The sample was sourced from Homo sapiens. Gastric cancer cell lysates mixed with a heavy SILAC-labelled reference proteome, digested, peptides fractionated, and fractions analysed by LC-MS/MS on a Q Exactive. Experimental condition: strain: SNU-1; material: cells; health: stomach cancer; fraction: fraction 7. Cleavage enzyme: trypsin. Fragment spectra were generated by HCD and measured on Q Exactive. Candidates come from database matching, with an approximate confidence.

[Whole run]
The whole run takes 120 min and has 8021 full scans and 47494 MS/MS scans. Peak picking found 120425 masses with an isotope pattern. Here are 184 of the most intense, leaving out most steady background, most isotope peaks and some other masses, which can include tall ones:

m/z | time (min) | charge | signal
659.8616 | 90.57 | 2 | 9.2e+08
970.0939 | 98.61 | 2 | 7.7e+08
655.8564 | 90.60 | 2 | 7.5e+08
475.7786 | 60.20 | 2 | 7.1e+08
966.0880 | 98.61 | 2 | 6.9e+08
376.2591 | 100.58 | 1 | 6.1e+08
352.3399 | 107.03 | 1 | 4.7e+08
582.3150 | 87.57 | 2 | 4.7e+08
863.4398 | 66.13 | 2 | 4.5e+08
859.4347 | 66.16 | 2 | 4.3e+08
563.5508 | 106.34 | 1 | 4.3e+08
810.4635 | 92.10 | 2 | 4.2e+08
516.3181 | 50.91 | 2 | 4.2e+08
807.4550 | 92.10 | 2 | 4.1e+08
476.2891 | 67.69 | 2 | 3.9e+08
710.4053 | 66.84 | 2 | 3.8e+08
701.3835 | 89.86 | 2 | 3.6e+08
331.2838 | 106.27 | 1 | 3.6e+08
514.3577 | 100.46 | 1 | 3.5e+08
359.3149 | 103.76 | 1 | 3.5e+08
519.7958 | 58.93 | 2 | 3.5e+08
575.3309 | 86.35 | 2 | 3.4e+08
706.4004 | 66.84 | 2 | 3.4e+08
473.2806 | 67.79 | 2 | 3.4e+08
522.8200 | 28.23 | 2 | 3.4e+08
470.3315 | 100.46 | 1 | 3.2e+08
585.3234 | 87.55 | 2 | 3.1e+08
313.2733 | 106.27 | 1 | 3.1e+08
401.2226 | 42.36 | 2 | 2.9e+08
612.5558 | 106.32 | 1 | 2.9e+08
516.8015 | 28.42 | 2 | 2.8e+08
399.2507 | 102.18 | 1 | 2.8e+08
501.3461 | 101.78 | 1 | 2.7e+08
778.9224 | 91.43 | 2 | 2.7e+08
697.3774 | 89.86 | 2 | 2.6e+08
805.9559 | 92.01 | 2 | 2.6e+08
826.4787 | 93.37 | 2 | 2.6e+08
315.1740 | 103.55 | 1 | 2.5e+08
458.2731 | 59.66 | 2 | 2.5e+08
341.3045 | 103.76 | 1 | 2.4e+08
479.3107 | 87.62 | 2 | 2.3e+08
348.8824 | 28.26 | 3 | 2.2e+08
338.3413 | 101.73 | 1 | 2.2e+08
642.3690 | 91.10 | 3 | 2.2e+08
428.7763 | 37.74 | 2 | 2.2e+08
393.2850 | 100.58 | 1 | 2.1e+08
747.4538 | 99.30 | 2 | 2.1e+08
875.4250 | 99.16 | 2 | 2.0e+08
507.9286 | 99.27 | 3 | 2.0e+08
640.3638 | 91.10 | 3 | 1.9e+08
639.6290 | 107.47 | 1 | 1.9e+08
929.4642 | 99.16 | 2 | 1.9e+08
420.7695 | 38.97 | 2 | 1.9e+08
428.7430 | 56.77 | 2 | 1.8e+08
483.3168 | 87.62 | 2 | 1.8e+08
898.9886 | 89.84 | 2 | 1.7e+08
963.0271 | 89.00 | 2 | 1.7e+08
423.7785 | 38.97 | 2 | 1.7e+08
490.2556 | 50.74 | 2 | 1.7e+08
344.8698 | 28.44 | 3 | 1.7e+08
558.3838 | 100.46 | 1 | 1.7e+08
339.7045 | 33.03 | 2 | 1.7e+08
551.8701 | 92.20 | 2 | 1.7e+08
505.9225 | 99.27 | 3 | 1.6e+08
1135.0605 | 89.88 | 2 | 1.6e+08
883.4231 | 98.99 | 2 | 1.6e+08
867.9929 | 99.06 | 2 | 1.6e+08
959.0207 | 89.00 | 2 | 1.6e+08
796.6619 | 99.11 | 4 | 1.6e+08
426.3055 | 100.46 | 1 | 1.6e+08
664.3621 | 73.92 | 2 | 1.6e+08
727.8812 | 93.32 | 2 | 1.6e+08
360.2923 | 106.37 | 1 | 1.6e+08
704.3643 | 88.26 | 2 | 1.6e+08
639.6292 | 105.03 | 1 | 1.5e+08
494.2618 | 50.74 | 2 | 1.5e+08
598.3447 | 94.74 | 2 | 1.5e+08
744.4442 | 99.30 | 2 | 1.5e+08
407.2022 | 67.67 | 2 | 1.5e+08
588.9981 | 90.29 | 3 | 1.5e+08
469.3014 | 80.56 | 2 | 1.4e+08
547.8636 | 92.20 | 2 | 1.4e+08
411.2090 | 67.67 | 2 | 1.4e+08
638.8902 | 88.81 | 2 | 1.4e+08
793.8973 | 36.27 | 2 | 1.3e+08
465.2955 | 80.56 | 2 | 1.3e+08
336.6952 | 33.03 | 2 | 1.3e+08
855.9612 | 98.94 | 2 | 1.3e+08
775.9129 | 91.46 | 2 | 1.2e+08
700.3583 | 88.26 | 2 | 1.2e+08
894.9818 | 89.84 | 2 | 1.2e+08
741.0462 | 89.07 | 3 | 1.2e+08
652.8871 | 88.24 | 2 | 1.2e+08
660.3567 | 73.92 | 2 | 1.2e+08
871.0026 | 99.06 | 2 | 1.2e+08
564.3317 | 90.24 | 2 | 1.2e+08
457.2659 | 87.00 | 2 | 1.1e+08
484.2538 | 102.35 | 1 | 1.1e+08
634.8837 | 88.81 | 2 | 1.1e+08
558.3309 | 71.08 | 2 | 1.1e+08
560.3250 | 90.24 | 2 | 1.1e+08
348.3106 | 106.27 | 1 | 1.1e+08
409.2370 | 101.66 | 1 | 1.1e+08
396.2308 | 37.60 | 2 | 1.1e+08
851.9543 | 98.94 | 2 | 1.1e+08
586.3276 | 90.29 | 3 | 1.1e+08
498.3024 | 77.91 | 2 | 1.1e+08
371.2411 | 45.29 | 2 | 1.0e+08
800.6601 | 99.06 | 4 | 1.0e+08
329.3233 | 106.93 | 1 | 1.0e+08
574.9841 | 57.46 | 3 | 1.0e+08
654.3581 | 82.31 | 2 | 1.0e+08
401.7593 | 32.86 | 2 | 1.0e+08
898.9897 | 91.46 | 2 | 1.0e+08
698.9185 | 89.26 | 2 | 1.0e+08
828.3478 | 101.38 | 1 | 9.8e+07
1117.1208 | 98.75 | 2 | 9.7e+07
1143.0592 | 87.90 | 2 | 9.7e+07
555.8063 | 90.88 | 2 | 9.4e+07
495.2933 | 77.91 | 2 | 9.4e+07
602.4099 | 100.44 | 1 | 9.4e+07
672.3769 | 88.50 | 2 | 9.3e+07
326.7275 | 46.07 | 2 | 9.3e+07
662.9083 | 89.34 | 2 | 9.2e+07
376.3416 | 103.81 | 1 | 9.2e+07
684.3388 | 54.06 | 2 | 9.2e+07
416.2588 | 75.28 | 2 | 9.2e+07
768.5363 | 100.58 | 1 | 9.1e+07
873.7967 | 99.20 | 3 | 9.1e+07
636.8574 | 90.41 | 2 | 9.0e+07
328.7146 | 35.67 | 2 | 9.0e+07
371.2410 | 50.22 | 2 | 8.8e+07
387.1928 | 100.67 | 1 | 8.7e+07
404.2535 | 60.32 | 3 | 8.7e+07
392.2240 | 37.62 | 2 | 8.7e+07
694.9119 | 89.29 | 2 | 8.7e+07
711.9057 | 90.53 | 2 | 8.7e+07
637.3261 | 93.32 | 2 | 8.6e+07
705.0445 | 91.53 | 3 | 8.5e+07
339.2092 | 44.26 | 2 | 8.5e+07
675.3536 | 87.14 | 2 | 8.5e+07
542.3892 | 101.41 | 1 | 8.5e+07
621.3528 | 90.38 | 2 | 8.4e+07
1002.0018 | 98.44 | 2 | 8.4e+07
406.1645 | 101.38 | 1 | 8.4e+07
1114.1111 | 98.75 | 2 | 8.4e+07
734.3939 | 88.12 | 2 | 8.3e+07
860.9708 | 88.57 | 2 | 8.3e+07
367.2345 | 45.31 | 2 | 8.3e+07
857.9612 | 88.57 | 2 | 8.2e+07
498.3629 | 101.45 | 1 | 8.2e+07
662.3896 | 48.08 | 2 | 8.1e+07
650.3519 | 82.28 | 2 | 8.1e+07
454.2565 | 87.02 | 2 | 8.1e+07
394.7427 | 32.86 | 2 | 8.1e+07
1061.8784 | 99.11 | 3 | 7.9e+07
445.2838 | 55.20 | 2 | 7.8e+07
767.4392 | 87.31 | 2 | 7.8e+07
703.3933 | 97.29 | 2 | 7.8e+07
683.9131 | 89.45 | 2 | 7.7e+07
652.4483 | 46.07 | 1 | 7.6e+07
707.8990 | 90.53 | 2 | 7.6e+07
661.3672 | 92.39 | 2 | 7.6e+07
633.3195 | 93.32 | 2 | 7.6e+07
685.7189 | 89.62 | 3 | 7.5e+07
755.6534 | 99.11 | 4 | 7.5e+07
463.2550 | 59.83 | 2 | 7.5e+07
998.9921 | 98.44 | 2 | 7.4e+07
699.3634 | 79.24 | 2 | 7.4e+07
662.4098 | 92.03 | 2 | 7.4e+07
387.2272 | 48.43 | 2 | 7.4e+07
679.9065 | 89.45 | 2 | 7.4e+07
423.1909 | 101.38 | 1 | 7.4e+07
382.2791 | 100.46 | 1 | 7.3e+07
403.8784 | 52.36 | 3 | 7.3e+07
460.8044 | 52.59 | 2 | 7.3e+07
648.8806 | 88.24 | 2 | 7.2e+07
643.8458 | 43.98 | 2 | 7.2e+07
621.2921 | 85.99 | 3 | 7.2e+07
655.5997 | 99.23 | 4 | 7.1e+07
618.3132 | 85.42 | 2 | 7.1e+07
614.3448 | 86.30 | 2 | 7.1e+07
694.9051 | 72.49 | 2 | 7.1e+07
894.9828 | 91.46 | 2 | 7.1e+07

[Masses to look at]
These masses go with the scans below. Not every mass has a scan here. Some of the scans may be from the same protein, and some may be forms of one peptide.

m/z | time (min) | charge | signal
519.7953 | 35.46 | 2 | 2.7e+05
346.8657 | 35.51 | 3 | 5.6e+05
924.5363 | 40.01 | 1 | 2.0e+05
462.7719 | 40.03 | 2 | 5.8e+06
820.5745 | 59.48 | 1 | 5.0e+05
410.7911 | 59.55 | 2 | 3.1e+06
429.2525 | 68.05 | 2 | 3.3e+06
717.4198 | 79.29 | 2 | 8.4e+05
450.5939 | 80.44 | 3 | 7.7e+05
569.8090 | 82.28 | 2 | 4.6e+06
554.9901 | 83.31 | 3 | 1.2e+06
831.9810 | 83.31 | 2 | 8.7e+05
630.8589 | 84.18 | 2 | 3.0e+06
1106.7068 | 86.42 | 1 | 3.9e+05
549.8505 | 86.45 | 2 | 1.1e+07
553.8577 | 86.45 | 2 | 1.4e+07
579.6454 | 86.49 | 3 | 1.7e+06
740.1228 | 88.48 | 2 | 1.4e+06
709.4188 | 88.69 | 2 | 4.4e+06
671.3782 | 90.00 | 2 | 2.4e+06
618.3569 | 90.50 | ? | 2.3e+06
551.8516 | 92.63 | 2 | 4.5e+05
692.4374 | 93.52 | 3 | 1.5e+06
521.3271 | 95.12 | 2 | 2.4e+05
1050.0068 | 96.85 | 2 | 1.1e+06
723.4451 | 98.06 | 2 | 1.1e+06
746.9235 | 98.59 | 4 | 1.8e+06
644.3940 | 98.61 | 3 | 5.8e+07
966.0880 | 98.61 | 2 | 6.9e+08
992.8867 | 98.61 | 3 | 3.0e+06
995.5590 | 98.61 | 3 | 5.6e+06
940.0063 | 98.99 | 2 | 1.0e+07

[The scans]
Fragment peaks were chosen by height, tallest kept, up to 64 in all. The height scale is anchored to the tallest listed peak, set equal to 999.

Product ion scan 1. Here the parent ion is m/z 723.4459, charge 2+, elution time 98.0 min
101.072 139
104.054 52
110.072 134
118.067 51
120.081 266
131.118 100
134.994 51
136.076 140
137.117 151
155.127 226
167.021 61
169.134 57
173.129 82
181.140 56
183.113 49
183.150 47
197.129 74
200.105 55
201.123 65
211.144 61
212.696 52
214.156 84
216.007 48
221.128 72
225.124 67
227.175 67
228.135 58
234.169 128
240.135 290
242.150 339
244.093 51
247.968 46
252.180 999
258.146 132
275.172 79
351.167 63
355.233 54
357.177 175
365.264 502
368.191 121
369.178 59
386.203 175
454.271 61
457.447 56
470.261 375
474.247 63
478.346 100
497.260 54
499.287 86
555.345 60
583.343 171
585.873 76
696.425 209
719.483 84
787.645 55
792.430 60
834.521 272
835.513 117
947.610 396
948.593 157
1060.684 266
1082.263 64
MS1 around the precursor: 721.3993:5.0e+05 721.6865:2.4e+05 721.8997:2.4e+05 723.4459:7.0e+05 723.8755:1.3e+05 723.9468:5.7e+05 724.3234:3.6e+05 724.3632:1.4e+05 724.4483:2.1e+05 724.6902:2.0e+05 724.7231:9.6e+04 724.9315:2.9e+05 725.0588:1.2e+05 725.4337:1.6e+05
Peptide call: GSLQILDQLLLPK(+8), probability 99%
Protein: Methylthioribose-1-phosphate isomerase (MRI1, Q9BV20)
Fragment matches:
mz,ion
101.072,imm(Q)
137.117,y1-H2O+
155.127,y1+
173.129,int SL-CO
183.113,int SL-H2O
183.150,int LP-CO
201.123,int SL
211.144,int LP
214.156,int LQ-CO
227.175,int IL
234.169,y2-H2O+
240.135,b3-H2O+
242.150,int LQ
244.093,int DQ
252.180,y2+
258.146,b3+
355.233,int LQI
357.177,int LDQ
365.264,y3+
368.191,b4-H2O+
369.178,b4-NH3+
386.203,b4+
470.261,int QILD
478.346,y4+
499.287,b5+
585.873,y10-H2O++
719.483,y6+
834.521,y7+
947.610,y8+
1060.684,y9+

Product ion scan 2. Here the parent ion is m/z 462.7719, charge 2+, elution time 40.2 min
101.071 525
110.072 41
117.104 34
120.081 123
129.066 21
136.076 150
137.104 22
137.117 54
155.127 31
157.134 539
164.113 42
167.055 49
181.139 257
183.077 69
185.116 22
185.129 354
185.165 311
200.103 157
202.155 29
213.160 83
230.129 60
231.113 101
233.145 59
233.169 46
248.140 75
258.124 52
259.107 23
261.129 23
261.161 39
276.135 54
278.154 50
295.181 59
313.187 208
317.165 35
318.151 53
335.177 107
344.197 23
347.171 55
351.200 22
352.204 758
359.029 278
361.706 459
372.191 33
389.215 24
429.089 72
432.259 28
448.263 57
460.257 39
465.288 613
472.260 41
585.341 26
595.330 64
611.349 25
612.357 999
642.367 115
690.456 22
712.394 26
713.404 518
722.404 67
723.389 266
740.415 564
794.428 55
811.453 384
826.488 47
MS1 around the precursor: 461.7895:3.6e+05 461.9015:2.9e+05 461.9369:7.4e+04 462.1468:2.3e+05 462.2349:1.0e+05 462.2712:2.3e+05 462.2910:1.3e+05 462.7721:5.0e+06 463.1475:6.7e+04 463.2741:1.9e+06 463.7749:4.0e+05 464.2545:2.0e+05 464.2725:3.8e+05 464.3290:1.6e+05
Peptide call: LAQFIGNR(+6), probability 99%
Protein: Nucleolar protein 56 (NOP56, O00567)
Fragment matches:
mz,ion
101.071,imm(Q)
120.081,imm(F)
157.134,a2+
164.113,y1-NH3+
181.139,y1+
185.129,b2+
200.103,int AQ
233.145,y4++
248.140,int QF-CO
261.161,int FI
276.135,int QF
278.154,y2-NH3+
295.181,y2+
313.187,b3+
335.177,y3-NH3+
347.171,int AQF
352.204,y3+
432.259,a4+
448.263,y4-NH3+
460.257,b4+
465.288,y4+
595.330,y5-NH3+
612.357,y5+
723.389,y6-NH3+
740.415,y6+
794.428,y7-NH3+
811.453,y7+

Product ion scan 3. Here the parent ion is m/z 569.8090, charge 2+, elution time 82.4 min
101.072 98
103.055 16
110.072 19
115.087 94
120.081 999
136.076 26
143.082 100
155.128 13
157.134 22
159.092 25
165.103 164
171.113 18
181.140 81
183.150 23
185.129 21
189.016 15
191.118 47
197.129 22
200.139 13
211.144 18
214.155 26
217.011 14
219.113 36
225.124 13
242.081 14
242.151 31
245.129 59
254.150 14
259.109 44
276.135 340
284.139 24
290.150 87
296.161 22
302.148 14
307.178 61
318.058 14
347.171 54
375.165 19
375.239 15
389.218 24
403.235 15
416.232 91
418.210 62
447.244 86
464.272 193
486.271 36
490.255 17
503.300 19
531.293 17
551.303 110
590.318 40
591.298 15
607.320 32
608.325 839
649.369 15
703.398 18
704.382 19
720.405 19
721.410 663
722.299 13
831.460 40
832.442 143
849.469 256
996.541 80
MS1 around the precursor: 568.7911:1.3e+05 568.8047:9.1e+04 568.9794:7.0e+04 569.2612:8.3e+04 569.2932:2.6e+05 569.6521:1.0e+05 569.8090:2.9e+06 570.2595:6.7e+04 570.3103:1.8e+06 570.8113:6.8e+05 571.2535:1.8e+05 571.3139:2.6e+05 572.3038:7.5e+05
Peptide call: AAFQLGSPWR(+6), probability 99%
Protein: Aldehyde dehydrogenase, mitochondrial (ALDH2, P05091)
Fragment matches:
mz,ion
101.072,imm(Q)
115.087,a2+
120.081,imm(F)
143.082,b2+
159.092,imm(W)
171.113,int LG
181.140,y1+
191.118,int AF-CO
214.155,int QL-CO
219.113,int AF
242.151,int QL
276.135,int FQ
284.139,int PW
290.150,b3+
347.171,int AFQ
389.218,int FQL
416.232,y7-H2O++
418.210,b4+
447.244,y3-NH3+
464.272,y3+
490.255,y8-NH3++
503.300,a5+
531.293,b5+
551.303,y4+
590.318,y5-H2O+
591.298,y5-NH3+
608.325,y5+
703.398,y6-H2O+
704.382,y6-NH3+
721.410,y6+
831.460,y7-H2O+
832.442,y7-NH3+
849.469,y7+
996.541,y8+

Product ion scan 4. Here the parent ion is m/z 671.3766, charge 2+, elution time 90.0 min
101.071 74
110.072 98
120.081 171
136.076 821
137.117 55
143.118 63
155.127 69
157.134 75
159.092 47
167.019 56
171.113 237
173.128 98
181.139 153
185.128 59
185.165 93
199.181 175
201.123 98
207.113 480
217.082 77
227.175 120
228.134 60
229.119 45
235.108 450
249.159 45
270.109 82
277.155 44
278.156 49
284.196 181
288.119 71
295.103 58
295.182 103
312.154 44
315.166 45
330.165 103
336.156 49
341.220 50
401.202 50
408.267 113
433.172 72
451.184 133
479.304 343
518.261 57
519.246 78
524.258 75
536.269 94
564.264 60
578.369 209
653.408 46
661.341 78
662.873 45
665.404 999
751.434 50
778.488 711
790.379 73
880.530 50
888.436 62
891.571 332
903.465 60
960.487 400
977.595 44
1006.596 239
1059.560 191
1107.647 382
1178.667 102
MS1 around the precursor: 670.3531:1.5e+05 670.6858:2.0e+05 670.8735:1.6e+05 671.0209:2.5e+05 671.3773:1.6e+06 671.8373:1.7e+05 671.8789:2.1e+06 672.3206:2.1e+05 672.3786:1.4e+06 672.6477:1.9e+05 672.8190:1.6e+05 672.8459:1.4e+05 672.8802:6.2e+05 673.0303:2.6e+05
Peptide call: YATDLLSVALNR(+6), probability 99%
Protein: 3-keto-steroid reductase/17-beta-hydroxysteroid dehydrogenase 7 (HSD17B7, P56937)
Fragment matches:
mz,ion
136.076,imm(Y)
143.118,int VA-CO
157.134,int AL-CO
171.113,int VA
173.128,int LS-CO
181.139,y1+
185.128,int AL
199.181,int LL-CO
201.123,int LS
207.113,a2+
217.082,int TD
227.175,int LL
228.134,int LN
229.119,int DL
235.108,b2+
270.109,int ATD-H2O
278.156,y2-NH3+
284.196,int VAL
288.119,int ATD
295.182,y2+
312.154,int TDL-H2O
330.165,int TDL
336.156,b3+
401.202,int ATDL
408.267,y3+
433.172,b4-H2O+
451.184,b4+
479.304,y4+
536.269,a5+
564.264,b5+
578.369,y5+
665.404,y6+
778.488,y7+
891.571,y8+
1006.596,y9+
1107.647,y10+

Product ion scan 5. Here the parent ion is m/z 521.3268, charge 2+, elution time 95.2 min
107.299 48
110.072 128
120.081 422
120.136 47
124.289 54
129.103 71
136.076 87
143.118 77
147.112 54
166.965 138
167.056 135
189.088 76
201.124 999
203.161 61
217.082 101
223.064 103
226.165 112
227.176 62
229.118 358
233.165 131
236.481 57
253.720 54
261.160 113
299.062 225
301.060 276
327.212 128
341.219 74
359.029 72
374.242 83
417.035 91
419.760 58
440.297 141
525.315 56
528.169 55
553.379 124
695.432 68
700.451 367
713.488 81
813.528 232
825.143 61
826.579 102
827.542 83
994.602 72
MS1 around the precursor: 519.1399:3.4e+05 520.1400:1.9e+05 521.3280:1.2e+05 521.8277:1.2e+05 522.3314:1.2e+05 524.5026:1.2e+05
Peptide call: DLLFILTAK(+8), probability 99%
Protein: DNA damage-binding protein 1 (DDB1, Q16531)
Fragment matches:
mz,ion
120.081,imm(F)
201.124,a2+
226.165,y2+
227.176,int LL
229.118,b2+
233.165,int LF-CO
261.160,int LF
327.212,y3+
374.242,int LLF
440.297,y4+
553.379,y5+
700.451,y6+
813.528,y7+

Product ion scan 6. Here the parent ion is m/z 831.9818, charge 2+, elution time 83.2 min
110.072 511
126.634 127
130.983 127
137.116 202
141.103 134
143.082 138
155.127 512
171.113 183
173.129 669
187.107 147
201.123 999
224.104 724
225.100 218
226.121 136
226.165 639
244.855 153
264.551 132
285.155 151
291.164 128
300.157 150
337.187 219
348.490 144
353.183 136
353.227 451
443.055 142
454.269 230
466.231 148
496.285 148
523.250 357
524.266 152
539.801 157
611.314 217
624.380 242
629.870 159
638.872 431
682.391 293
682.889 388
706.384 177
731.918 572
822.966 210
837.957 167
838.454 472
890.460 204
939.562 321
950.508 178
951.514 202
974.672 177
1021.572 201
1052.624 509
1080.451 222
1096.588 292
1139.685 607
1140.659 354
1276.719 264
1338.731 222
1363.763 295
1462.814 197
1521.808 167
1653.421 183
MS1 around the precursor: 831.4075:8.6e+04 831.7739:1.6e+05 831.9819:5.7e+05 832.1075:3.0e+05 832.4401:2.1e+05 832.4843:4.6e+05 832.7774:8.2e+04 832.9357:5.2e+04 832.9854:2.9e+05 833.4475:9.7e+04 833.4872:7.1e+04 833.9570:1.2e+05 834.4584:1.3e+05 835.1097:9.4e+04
Peptide call: TVVSHSLTTLGLEVAK(+8), probability 99%
Protein: Lamina-associated polypeptide 2, isoform alpha (TMPO, P42166)
Fragment matches:
mz,ion
110.072,imm(H)
137.116,y1-H2O+
155.127,y1+
171.113,int LG
173.129,a2+
187.107,int VS
201.123,b2+
225.100,int SH
226.165,y2+
300.157,int GLE
454.269,y4+
539.801,b11-H2O++
611.314,b6+
624.380,y6+
629.870,y12-H2O++
638.872,y12++
682.391,y13++
682.889,y13++ 13C
706.384,b7-H2O+
731.918,y14++
822.966,precursor-H2O++
939.562,y9+
1021.572,b10-H2O+
1052.624,y10+
1096.588,b11+
1139.685,y11+
1276.719,y12+
1338.731,b13+
1363.763,y13+
1462.814,y14+

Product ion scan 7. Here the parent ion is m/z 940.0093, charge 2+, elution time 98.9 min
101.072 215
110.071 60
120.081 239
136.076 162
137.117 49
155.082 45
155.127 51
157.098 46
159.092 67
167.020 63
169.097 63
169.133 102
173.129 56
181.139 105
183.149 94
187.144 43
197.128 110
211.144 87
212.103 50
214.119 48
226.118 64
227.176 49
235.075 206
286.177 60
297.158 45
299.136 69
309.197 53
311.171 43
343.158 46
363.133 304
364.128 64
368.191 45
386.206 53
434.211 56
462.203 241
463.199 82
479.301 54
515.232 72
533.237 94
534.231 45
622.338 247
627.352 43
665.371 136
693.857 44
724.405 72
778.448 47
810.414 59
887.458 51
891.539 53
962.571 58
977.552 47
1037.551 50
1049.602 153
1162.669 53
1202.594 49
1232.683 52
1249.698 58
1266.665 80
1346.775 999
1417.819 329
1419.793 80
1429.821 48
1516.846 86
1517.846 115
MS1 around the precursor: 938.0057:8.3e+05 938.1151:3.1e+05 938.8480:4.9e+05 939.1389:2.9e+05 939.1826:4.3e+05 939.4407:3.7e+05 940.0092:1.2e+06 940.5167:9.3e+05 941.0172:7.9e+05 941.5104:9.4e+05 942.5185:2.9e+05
Peptide call: M(ox)SQVAPSLSALIGEAVGAR(+6), probability 99%
Protein: Nucleolar protein 56 (NOP56, O00567)
Fragment matches:
mz,ion
101.072,imm(Q)
157.098,int VG
169.097,int AP
181.139,y1+
227.176,int LI
235.075,b2+
299.136,b3-CH4SO+
309.197,y3+
363.133,b3+
386.206,int SQVA
462.203,b4+
479.301,y5+
515.232,b5-H2O+
533.237,b5+
665.371,y7+
778.448,y8+
891.539,y9+
962.571,y10+
1049.602,y11+
1162.669,y12+
1232.683,y13-NH3+
1249.698,y13+
1346.775,y14+
1417.819,y15+

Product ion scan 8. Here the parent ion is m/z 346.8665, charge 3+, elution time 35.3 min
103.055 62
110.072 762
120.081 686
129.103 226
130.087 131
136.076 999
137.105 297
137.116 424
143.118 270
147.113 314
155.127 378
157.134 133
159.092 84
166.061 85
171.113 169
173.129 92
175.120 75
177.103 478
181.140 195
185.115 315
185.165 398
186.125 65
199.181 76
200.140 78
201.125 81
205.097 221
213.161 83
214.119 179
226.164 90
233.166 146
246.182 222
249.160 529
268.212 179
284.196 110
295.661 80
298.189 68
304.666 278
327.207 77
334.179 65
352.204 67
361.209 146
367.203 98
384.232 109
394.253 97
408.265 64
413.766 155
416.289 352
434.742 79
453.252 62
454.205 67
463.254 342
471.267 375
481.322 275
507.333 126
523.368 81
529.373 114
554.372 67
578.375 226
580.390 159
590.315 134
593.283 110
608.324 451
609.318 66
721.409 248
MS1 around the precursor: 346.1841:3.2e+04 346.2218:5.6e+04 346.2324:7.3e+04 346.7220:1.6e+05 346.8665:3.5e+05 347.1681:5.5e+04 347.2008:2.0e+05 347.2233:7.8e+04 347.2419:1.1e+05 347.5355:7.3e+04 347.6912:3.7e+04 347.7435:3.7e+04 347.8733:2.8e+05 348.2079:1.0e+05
Peptide call: LGFLHSGTAK(+8), probability 99%
Protein: Cellular tumor antigen p53 (TP53, P04637)
Fragment matches:
mz,ion
110.072,imm(H)
120.081,imm(F)
137.116,y1-H2O+
143.118,a2+
155.127,y1+
171.113,b2+
226.164,y2+
295.661,y6-H2O++
304.666,y6++
352.204,y7-H2O++
361.209,y7++
367.203,y4-NH3+
384.232,y4+
434.742,y8++
453.252,y5-H2O+
463.254,y9++
471.267,y5+
590.315,y6-H2O+
608.324,y6+
721.409,y7+

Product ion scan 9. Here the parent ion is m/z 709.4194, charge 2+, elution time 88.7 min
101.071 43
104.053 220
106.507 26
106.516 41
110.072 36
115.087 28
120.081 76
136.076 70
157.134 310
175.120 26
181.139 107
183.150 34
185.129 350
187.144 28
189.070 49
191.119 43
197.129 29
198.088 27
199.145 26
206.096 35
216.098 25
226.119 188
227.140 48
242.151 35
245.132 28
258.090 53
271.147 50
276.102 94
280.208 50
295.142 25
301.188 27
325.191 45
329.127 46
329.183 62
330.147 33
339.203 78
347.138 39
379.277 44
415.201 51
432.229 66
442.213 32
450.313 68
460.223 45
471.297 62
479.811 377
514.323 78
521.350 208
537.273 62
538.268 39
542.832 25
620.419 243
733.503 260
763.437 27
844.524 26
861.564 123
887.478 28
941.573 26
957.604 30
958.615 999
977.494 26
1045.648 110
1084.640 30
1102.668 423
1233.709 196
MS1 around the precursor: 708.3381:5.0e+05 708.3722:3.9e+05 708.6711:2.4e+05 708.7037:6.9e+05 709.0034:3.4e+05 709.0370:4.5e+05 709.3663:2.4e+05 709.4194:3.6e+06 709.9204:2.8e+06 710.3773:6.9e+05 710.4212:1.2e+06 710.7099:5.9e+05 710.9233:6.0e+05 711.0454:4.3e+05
Peptide call: ALMGSPQLVAAVVR(+6), probability 99%
Protein: Junction plakoglobin (JUP, P14923)
Fragment matches:
mz,ion
101.071,imm(Q)
104.053,imm(M)
157.134,a2+
181.139,y1+
185.129,b2+
189.070,int MG
199.145,int VV
226.119,int PQ
242.151,int QL
245.132,int LM
258.090,int MGS-H2O
276.102,int MGS
280.208,y2+
339.203,int PQL
379.277,y3+
432.229,a5+
442.213,b5-H2O+
450.313,y4+
460.223,b5+
471.297,y9-NH3++
479.811,y9++
514.323,y10-H2O++
521.350,y5+
542.832,y11-H2O++
620.419,y6+
733.503,y7+
861.564,y8+
958.615,y9+
1045.648,y10+
1102.668,y11+
1233.709,y12+

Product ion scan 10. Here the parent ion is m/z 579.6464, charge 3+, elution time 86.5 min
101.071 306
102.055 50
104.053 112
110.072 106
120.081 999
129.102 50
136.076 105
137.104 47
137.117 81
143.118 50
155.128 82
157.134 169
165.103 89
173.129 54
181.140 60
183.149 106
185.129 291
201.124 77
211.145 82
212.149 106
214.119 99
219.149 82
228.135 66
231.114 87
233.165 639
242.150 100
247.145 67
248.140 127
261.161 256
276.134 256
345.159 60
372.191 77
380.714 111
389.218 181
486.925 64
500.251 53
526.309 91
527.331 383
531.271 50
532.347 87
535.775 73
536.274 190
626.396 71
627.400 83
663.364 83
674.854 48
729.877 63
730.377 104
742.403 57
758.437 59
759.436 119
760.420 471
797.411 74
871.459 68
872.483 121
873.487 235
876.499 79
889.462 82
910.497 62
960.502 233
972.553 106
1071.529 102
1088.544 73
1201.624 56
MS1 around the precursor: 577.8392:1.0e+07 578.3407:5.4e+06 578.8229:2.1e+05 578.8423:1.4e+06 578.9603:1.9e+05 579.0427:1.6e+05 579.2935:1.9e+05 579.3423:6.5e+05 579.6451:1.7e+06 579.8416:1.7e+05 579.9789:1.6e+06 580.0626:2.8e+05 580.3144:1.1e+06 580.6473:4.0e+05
Peptide call: LFQFLQAEPHNSLGK(+8), probability 99%
Protein: Enhancer of mRNA-decapping protein 4 (EDC4, Q6P2E9)
Fragment matches:
mz,ion
101.071,imm(Q)
102.055,imm(E)
110.072,imm(H)
120.081,imm(F)
137.117,y1-H2O+
155.128,y1+
173.129,int SL-CO
201.124,int SL
212.149,y2+
233.165,a2+
242.150,int LQ
248.140,int FQ-CO
261.161,b2+
276.134,int FQ
372.191,b3-NH3+
380.714,y7++
389.218,b3+
526.309,y5+
535.775,y10-H2O++
536.274,y10-NH3++
663.364,y6+
674.854,y12++
729.877,y13-H2O++
730.377,y13-NH3++
742.403,y7-H2O+
760.420,y7+
871.459,y8-H2O+
889.462,y8+
960.502,y9+
1071.529,y10-NH3+

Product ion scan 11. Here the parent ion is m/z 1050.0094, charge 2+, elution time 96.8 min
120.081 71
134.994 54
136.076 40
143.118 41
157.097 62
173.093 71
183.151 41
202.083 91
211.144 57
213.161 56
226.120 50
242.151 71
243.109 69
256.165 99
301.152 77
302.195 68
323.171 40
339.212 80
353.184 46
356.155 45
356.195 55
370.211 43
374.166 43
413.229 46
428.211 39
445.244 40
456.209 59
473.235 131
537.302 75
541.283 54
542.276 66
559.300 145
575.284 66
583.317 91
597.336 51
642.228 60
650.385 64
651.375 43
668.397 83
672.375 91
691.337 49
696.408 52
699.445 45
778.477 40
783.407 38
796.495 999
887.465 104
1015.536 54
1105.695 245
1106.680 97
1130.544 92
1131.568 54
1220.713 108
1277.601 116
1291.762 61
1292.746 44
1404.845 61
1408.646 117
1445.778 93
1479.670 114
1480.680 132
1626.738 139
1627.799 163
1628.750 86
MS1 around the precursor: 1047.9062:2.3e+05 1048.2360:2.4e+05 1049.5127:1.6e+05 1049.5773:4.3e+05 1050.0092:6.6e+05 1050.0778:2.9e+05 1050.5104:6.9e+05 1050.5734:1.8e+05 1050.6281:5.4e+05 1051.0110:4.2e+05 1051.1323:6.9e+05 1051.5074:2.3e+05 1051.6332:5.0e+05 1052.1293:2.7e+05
Peptide call: ATSNVFAMFDQSQIQEFK(+8), probability 99%
Protein: Myosin regulatory light chain 12A (MYL12A, P19105) (or a close relative)
Fragment matches:
mz,ion
120.081,imm(F)
173.093,b2+
301.152,int SNV
302.195,y2+
356.155,b4-H2O+
374.166,b4+
413.229,y3-H2O+
456.209,b5-NH3+
473.235,b5+
541.283,y4-H2O+
542.276,y4-NH3+
559.300,y4+
672.375,y5+
691.337,b7+
783.407,y6-NH3+
887.465,y7+
1015.536,y8+
1130.544,y9+
1277.601,y10+
1408.646,y11+

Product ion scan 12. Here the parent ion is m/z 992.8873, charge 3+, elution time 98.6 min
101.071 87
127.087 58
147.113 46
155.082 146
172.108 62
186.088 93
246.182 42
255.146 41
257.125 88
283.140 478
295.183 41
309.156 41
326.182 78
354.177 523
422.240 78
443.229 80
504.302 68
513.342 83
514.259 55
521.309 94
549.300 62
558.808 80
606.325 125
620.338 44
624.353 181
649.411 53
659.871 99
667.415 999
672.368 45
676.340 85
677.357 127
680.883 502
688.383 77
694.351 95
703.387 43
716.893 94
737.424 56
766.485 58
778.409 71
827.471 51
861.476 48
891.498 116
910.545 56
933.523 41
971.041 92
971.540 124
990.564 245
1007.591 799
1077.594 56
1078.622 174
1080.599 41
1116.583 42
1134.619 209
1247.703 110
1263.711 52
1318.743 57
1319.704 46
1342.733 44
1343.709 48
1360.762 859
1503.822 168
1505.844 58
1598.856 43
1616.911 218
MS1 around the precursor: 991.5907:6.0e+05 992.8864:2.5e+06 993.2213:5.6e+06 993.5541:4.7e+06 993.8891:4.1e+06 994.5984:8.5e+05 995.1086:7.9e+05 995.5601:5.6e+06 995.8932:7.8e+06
Peptide call: GPPPSGIATLVSGIAGGAIPGQAPGSVPGPGLVK, probability 98%
Protein: Isoform 3 of Dynactin subunit 1 (DCTN1, Q14203-3)
Fragment matches:
mz,ion
101.071,imm(Q)
127.087,a2+
147.113,y1+
155.082,b2+
186.088,int GQ
246.182,y2+
257.125,int GQA
283.140,int PGQ
309.156,int PGPG
354.177,int PGQA
422.240,int PGPGL
504.302,y11++
513.342,y5+
521.309,int PGPGLV
549.300,int PPPSGI
606.325,b7+
667.415,y7+
672.368,y15-NH3++
677.357,b8+
680.883,y15++
737.424,y16++
766.485,y8+
778.409,b9+
891.498,b10+
910.545,y10+
990.564,b11+
1007.591,y11+
1077.594,b12+
1078.622,y12+
1134.619,b13+
1247.703,b14+
1263.711,y14+
1318.743,b15+
1360.762,y15+
1503.822,b18+
1616.911,b19+

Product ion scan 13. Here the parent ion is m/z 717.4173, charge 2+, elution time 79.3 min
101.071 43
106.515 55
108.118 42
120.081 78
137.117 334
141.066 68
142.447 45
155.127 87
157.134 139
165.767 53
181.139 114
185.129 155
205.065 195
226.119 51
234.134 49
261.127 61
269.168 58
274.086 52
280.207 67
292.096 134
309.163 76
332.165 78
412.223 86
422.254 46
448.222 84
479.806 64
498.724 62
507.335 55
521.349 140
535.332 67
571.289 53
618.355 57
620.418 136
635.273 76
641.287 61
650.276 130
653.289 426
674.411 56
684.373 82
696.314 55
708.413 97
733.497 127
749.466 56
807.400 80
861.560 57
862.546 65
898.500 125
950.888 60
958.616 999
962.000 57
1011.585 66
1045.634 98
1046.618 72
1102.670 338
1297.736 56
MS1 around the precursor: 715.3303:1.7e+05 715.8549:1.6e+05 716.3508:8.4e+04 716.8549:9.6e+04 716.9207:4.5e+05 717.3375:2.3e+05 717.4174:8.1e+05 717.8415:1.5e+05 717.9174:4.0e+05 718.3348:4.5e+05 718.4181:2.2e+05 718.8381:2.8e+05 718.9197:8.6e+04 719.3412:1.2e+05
Relative to scan 9, this peptide measures about 16.00 Da heavier. Shared peaks include that scan's y5+, y6+, y7+, y8+, y9+, y9++, y10+ and y11+.
Peptide call: ALM(ox)GSPQLVAAVVR(+6), probability 99%
Protein: Junction plakoglobin (JUP, P14923)
Fragment matches:
mz,ion
101.071,imm(Q)
157.134,a2+
181.139,y1+
185.129,b2+
205.065,int M(ox)G
226.119,int PQ
261.127,int LM(ox)
274.086,int M(ox)GS-H2O
280.207,y2+
292.096,int M(ox)GS
332.165,b3+
479.806,y9++
521.349,y5+
620.418,y6+
708.413,precursor-H2O++
733.497,y7+
861.560,y8+
958.616,y9+
1045.634,y10+
1102.670,y11+

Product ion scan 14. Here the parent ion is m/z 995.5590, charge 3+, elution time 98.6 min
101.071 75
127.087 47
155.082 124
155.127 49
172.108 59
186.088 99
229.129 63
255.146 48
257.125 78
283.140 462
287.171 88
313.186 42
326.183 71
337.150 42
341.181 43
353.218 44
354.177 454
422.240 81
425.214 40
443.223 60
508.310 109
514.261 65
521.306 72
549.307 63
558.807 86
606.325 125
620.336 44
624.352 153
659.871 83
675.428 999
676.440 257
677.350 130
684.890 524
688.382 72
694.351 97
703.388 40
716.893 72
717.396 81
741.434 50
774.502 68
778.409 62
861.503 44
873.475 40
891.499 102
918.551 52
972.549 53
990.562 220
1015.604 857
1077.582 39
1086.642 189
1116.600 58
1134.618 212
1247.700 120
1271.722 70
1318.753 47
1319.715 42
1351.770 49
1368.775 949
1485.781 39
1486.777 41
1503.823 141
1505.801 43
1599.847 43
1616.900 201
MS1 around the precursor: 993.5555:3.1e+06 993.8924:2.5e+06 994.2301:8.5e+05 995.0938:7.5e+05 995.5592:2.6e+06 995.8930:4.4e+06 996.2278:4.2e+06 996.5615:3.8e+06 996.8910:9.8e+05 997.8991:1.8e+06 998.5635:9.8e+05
Relative to scan 12, the neutral mass is about 8.02 Da heavier. Recurring here: scan 12's b7+, b9+, b10+, b11+, b13+, b14+, b18+ and b19+. Shifted by that mass: that scan's y1+ to 155.127, y7+ to 675.428, y8+ to 774.502, y10+ to 918.551, y11+ to 1015.604.
Peptide call: GPPPSGIATLVSGIAGGAIPGQAPGSVPGPGLVK(+8), probability 98%
Protein: Isoform 3 of Dynactin subunit 1 (DCTN1, Q14203-3)
Fragment matches:
mz,ion
101.071,imm(Q)
127.087,a2+
155.082,b2+
155.127,y1+
186.088,int GQ
257.125,int GQA
283.140,int PGQ
341.181,int PGSV
354.177,int PGQA
422.240,int PGPGL
508.310,y11++
521.306,int PGPGLV
549.307,int PPPSGI
606.325,b7+
675.428,y7+
684.890,y15++
741.434,y16++
774.502,y8+
778.409,b9+
891.499,b10+
918.551,y10+
972.549,b11-H2O+
990.562,b11+
1015.604,y11+
1086.642,y12+
1116.600,b13-H2O+
1134.618,b13+
1247.700,b14+
1271.722,y14+
1368.775,y15+
1503.823,b18+
1616.900,b19+

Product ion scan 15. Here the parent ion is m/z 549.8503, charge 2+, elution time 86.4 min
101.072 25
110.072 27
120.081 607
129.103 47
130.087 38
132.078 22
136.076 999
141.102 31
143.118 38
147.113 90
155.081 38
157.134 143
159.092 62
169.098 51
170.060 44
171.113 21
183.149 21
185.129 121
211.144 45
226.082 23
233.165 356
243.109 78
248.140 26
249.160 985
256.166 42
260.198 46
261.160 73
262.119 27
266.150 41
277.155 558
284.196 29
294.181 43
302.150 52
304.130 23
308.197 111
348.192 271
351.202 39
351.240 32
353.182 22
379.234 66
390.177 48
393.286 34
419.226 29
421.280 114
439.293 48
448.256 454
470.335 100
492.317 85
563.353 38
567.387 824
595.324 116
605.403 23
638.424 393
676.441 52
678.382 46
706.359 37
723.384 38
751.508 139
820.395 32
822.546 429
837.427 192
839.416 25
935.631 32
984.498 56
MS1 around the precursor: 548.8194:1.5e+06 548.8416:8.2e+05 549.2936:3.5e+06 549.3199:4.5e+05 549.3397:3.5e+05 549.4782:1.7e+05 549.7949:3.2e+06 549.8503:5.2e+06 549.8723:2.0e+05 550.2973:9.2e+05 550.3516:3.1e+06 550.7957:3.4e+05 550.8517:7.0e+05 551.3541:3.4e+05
Peptide call: YLAIAPPIIK, probability 99%
Protein: DNA damage-binding protein 1 (DDB1, Q16531)
Fragment matches:
mz,ion
129.103,y1-H2O+
130.087,y1-NH3+
136.076,imm(Y)
141.102,int AP-CO
147.113,y1+
157.134,int LA-CO
169.098,int AP
183.149,int PI-CO
185.129,int LA
211.144,int PI
249.160,a2+
256.166,int AIA
260.198,y2+
266.150,int APP
277.155,b2+
284.196,y5++
308.197,int PPI
348.192,b3+
379.234,int IAPP
421.280,int PPII
470.335,y4+
567.387,y5+
638.424,y6+
751.508,y7+
822.546,y8+
935.631,y9+

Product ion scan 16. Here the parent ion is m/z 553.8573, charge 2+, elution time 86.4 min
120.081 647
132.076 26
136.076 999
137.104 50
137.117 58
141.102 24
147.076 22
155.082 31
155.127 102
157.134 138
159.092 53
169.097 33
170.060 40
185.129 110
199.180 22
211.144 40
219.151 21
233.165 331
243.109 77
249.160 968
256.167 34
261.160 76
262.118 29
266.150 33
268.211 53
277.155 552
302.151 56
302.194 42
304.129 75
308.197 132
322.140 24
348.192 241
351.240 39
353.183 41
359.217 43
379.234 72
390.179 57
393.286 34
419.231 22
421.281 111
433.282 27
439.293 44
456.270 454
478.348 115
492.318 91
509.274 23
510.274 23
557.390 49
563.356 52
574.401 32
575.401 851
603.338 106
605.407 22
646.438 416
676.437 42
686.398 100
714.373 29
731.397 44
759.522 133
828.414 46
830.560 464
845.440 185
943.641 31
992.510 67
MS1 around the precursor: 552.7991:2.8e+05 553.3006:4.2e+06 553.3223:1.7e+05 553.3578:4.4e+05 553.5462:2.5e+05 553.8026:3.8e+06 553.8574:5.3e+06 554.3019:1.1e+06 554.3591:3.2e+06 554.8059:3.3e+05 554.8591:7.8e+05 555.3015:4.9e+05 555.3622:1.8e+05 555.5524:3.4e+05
Relative to scan 15, the neutral mass is about 8.01 Da heavier. Shared peaks include that scan's b2+ and b3+. Shifted by that mass: that scan's y1+ to 155.127, y2+ to 268.211, y4+ to 478.348, y5+ to 575.401, y6+ to 646.438.
Peptide call: YLAIAPPIIK(+8), probability 99%
Protein: DNA damage-binding protein 1 (DDB1, Q16531)
Fragment matches:
mz,ion
136.076,imm(Y)
137.117,y1-H2O+
141.102,int AP-CO
155.127,y1+
157.134,int LA-CO
169.097,int AP
185.129,int LA
211.144,int PI
249.160,a2+
256.167,int AIA
266.150,int APP
268.211,y2+
277.155,b2+
308.197,int PPI
348.192,b3+
379.234,int IAPP
421.281,int PPII
478.348,y4+
575.401,y5+
646.438,y6+
759.522,y7+
830.560,y8+
943.641,y9+

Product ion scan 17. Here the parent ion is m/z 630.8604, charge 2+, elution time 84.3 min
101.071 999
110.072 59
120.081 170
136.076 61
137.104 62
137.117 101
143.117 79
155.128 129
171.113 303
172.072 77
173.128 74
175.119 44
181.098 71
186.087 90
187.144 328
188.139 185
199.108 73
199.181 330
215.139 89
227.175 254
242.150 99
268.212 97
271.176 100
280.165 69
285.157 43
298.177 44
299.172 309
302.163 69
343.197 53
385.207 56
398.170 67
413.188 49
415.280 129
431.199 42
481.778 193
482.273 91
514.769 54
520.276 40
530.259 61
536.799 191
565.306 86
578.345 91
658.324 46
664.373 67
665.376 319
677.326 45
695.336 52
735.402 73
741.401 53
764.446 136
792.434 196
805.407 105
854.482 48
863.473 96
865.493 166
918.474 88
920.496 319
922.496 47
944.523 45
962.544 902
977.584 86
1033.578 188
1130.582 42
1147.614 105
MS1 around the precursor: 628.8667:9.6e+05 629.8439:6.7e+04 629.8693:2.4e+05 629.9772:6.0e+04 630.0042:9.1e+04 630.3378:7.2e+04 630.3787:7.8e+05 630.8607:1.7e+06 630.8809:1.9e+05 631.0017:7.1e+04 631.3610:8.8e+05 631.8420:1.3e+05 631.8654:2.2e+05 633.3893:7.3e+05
Peptide call: IGQPTVSYFLK(+8), probability 99%
Protein: Large ribosomal subunit protein uL11m (MRPL11, Q9Y3B7)
Fragment matches:
mz,ion
101.071,imm(Q)
120.081,imm(F)
136.076,imm(Y)
137.117,y1-H2O+
143.117,a2+
155.128,y1+
171.113,b2+
181.098,int PT-H2O
186.087,int GQ
199.108,int PT
268.212,y2+
271.176,a3+
280.165,int PTV-H2O
298.177,int PTV
299.172,b3+
385.207,int PTVS
398.170,int SYF
415.280,y3+
481.778,y8++
536.799,y9-H2O++
565.306,y10-H2O++
578.345,y4+
665.376,y5+
764.446,y6+
865.493,y7+
962.544,y8+

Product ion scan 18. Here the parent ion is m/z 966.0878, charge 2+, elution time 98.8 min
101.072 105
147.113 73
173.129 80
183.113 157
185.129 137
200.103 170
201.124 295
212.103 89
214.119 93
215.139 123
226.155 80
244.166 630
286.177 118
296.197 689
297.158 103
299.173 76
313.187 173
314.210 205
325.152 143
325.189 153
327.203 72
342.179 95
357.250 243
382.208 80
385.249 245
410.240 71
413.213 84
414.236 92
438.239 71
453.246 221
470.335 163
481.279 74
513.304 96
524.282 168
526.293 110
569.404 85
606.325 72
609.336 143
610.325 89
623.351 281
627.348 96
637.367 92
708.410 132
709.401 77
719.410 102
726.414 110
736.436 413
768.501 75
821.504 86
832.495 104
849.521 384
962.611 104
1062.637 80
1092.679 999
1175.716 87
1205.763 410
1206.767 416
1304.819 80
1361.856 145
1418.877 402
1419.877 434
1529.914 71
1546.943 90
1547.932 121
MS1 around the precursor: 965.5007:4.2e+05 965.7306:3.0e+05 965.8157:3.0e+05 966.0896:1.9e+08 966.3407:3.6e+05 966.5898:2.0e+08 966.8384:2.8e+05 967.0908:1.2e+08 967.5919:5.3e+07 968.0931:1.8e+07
Peptide call: VTIAQGGVLPNIQAVLLPK, probability 99%
Protein: Histone H2AX (H2AX, P16104) (or a close relative)
Fragment matches:
mz,ion
101.072,imm(Q)
147.113,y1+
173.129,a2+
183.113,b2-H2O+
185.129,int IA
200.103,int AQ
201.124,b2+
212.103,int PN
214.119,int GGV
215.139,int TI
226.155,y2-H2O+
244.166,y2+
286.177,int TIA
296.197,b3-H2O+
299.173,int QAV
313.187,int IAQ
314.210,b3+
325.189,int LPN
327.203,int GGVL
342.179,int QGGV
357.250,y3+
385.249,b4+
414.236,int TIAQ
453.246,int PNIQ
470.335,y4+
513.304,b5+
524.282,int PNIQA
569.404,y5+
609.336,b7-H2O+
610.325,b7-NH3+
623.351,int PNIQAV
627.348,b7+
708.410,b8-H2O+
726.414,b8+
768.501,y7+
1092.679,y10+
1205.763,y11+
1206.767,y11+ 13C
1361.856,y13+
1418.877,y14+
1419.877,y14+ 13C
1529.914,y15-NH3+
1546.943,y15+

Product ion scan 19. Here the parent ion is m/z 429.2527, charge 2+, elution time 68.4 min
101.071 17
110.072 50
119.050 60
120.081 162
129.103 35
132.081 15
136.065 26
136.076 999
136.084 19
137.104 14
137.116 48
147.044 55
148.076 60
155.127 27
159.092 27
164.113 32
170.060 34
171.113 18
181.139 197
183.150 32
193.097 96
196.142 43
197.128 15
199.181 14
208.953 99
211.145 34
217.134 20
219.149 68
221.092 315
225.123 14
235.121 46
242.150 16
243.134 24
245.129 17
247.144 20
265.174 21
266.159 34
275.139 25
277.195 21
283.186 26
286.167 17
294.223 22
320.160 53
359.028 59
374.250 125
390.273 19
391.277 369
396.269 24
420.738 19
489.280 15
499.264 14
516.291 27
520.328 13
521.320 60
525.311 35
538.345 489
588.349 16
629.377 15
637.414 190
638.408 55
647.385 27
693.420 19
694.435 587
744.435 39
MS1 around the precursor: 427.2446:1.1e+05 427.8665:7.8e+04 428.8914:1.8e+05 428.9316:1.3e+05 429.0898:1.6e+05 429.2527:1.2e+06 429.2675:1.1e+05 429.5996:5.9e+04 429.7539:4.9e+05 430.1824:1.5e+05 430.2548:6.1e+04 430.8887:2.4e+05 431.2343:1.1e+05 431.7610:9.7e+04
Peptide call: YGVFPLR(+6), probability 99%
Protein: DNA topoisomerase 2-beta (TOP2B, Q02880) (or a close relative)
Fragment matches:
mz,ion
120.081,imm(F)
136.076,imm(Y)
164.113,y1-NH3+
181.139,y1+
183.150,int PL-CO
193.097,a2+
211.145,int PL
217.134,int FP-CO
219.149,int VF-CO
221.092,b2+
245.129,int FP
247.144,int VF
277.195,y2-NH3+
294.223,y2+
320.160,b3+
374.250,y3-NH3+
391.277,y3+
420.738,precursor-NH3++
521.320,y4-NH3+
538.345,y4+
637.414,y5+
694.435,y6+

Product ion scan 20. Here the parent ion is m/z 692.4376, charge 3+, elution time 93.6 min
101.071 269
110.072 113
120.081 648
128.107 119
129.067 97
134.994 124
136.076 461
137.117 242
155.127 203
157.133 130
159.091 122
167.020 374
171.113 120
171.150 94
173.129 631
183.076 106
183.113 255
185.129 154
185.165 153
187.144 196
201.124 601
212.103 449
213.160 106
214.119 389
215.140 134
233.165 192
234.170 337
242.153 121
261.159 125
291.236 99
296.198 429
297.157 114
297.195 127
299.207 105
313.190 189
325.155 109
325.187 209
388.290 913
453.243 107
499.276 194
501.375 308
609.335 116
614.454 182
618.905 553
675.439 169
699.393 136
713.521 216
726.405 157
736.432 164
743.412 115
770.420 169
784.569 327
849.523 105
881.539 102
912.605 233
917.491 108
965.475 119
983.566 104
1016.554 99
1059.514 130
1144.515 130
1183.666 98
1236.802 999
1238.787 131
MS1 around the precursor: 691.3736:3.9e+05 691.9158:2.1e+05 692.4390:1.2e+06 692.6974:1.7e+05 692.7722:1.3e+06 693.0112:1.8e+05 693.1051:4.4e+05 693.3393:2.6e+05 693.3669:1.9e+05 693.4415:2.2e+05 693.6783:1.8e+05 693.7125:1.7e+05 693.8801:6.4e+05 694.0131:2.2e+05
Compared with scan 18, the neutral mass is about 144.13 Da heavier. Recurring here: that scan's b2+ and b8+. Moved by the same mass: that scan's y1+ to 291.236 (y2+ here), y2+ to 388.290 (y3+ here), y3+ to 501.375 (y4+ here), y4+ to 614.454 (y5+ here), y5+ to 713.521 (y6+ here).
Peptide call: VTIAQGGVLPNIQAVLLPK(+8)K(+8), probability 99%
Protein: Histone H2AX (H2AX, P16104) (or a close relative)
Fragment matches:
mz,ion
101.071,imm(Q)
137.117,y1-H2O+
155.127,y1+
157.133,int IA-CO
171.113,int AV
173.129,a2+
183.113,b2-H2O+
185.129,int IA
185.165,int VL-CO
187.144,int TI-CO
201.124,b2+
212.103,int PN
213.160,int VL
214.119,int GGV
215.140,int TI
234.170,int PK(+8)
291.236,y2+
296.198,b3-H2O+
325.187,int LPN
388.290,y3+
453.243,int PNIQ
501.375,y4+
609.335,b7-H2O+
614.454,y5+
618.905,y11++
675.439,y12++
713.521,y6+
726.405,b8+
784.569,y7+
881.539,y17++
912.605,y8+
1236.802,y11+

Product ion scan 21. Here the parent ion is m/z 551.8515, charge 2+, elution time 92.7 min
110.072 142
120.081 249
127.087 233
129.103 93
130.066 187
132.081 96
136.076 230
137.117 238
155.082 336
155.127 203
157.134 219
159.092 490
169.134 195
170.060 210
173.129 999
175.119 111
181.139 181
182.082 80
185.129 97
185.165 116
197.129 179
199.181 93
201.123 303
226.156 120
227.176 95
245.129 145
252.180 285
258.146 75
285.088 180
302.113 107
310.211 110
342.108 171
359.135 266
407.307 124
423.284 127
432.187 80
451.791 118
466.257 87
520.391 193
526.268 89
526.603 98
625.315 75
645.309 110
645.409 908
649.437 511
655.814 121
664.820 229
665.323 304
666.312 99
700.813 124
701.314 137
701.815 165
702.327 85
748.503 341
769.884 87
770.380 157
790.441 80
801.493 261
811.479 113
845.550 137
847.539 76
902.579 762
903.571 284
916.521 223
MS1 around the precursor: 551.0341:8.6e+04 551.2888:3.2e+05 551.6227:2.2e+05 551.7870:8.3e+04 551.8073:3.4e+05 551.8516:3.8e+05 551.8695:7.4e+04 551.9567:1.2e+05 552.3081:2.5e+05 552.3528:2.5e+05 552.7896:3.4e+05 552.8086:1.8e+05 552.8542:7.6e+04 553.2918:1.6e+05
Peptide call: SLGPVELLLR(+6), probability 99%
Protein: Serine/threonine-protein kinase N1 (PKN1, Q16512)
Fragment matches:
mz,ion
173.129,a2+
181.139,y1+
201.123,b2+
258.146,b3+
407.307,y3+
423.284,y7++
451.791,y8++
520.391,y4+
649.437,y5+
748.503,y6+
845.550,y7+
902.579,y8+

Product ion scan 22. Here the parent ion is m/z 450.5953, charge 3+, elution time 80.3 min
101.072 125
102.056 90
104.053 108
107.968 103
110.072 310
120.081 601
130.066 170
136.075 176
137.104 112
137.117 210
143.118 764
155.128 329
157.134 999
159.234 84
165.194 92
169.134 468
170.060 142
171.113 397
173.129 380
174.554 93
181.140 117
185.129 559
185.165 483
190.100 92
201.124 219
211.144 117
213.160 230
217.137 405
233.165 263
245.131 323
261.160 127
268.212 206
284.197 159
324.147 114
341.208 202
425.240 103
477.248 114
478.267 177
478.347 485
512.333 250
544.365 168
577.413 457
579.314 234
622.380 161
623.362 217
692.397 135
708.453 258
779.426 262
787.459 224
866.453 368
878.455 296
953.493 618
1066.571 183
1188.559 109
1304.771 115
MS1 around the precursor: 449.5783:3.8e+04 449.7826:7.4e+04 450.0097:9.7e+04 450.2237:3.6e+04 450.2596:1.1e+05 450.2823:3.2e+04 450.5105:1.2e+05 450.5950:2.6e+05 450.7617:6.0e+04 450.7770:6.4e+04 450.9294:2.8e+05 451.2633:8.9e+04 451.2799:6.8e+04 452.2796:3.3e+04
Peptide call: LAVLSSSLTHWK(+8), probability 99%
Protein: Ragulator complex protein LAMTOR1 (LAMTOR1, Q6IAA8)
Fragment matches:
mz,ion
110.072,imm(H)
137.117,y1-H2O+
155.128,y1+
157.134,a2+
185.129,b2+
284.197,b3+
341.208,y2+
477.248,y8++
478.267,y3+
579.314,y4+
692.397,y5+
779.426,y6+
866.453,y7+
953.493,y8+
1066.571,y9+

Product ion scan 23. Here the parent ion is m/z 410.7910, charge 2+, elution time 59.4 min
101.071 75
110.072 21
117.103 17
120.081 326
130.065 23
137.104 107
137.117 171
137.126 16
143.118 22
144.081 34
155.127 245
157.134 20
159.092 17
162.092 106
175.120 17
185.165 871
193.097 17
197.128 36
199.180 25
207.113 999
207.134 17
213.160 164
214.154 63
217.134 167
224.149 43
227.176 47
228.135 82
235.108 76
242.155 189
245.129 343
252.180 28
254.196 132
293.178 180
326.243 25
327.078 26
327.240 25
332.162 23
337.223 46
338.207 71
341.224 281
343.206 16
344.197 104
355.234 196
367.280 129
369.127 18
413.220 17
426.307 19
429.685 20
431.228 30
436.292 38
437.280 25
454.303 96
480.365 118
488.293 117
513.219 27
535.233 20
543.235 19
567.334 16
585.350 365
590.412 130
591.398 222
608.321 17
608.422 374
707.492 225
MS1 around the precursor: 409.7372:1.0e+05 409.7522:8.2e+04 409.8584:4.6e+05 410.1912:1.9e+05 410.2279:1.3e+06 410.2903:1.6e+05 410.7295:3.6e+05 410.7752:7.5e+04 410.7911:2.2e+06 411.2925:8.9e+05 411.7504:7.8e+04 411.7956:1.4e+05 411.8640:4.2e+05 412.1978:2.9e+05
Peptide call: LVQLLVK(+8), probability 99%
Protein: Junction plakoglobin (JUP, P14923)
Fragment matches:
mz,ion
101.071,imm(Q)
137.117,y1-H2O+
155.127,y1+
185.165,a2+
213.160,b2+
254.196,y2+
326.243,int LLV
355.234,int QLL
367.280,y3+
426.307,a4+
436.292,b4-H2O+
437.280,b4-NH3+
454.303,b4+
480.365,y4+
591.398,y5-NH3+
608.422,y5+
707.492,y6+

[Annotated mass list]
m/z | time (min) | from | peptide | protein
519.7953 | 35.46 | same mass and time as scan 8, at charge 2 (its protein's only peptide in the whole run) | LGFLHSGTAK(+8) | TP53 (rests on one peptide)
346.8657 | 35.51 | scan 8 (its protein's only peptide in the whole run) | LGFLHSGTAK(+8) | TP53 (rests on one peptide)
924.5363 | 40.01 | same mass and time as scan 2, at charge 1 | LAQFIGNR(+6) | NOP56
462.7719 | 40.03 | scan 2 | LAQFIGNR(+6) | NOP56
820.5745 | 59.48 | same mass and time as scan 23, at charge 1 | LVQLLVK(+8) | JUP
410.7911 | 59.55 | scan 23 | LVQLLVK(+8) | JUP
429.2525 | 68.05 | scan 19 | YGVFPLR(+6) | TOP2B (or a close relative)
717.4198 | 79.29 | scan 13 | ALM(ox)GSPQLVAAVVR(+6) | JUP
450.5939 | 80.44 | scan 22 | LAVLSSSLTHWK(+8) | LAMTOR1
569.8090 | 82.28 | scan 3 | AAFQLGSPWR(+6) | ALDH2
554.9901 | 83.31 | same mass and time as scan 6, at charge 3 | TVVSHSLTTLGLEVAK(+8) | TMPO
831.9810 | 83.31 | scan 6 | TVVSHSLTTLGLEVAK(+8) | TMPO
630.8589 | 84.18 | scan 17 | IGQPTVSYFLK(+8) | MRPL11
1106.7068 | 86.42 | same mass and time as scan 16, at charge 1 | YLAIAPPIIK(+8) | DDB1
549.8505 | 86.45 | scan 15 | YLAIAPPIIK | DDB1
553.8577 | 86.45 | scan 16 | YLAIAPPIIK(+8) | DDB1
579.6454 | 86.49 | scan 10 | LFQFLQAEPHNSLGK(+8) | EDC4
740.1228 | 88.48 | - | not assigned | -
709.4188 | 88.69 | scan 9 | ALMGSPQLVAAVVR(+6) | JUP
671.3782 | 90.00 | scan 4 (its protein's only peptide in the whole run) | YATDLLSVALNR(+6) | HSD17B7 (rests on one peptide)
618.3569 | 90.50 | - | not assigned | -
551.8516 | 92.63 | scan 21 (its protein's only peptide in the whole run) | SLGPVELLLR(+6) | PKN1 (rests on one peptide)
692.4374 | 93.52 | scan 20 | VTIAQGGVLPNIQAVLLPK(+8)K(+8) | H2AX (or a close relative)
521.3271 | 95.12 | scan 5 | DLLFILTAK(+8) | DDB1
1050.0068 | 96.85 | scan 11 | ATSNVFAMFDQSQIQEFK(+8) | MYL12A (or a close relative)
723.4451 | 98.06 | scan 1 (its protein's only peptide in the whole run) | GSLQILDQLLLPK(+8) | MRI1 (rests on one peptide)
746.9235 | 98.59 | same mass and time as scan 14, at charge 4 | GPPPSGIATLVSGIAGGAIPGQAPGSVPGPGLVK(+8) | DCTN1
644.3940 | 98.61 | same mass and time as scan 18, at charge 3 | VTIAQGGVLPNIQAVLLPK | H2AX (or a close relative)
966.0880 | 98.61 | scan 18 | VTIAQGGVLPNIQAVLLPK | H2AX (or a close relative)
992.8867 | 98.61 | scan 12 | GPPPSGIATLVSGIAGGAIPGQAPGSVPGPGLVK | DCTN1
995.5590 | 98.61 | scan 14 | GPPPSGIATLVSGIAGGAIPGQAPGSVPGPGLVK(+8) | DCTN1
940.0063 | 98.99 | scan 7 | M(ox)SQVAPSLSALIGEAVGAR(+6) | NOP56

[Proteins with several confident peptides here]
- Scans 2 and 7: 2 peptides of Nucleolar protein 56 (NOP56, O00567). These scans cover residues 213-220 and 289-307 of its 594 residues.
- Scans 5, 15 and 16: 2 peptides of DNA damage-binding protein 1 (DDB1, Q16531). These scans cover residues 75-83 and 245-254 of its 1140 residues.
- Scans 9, 13 and 23: 2 peptides of Junction plakoglobin (JUP, P14923). These scans cover residues 178-191 and 527-533 of its 745 residues.
- Scans 18 and 20: 2 peptides of Histone H2AX (H2AX, P16104). These scans cover residues 101-120 of its 143 residues. Each could also come from a close relative.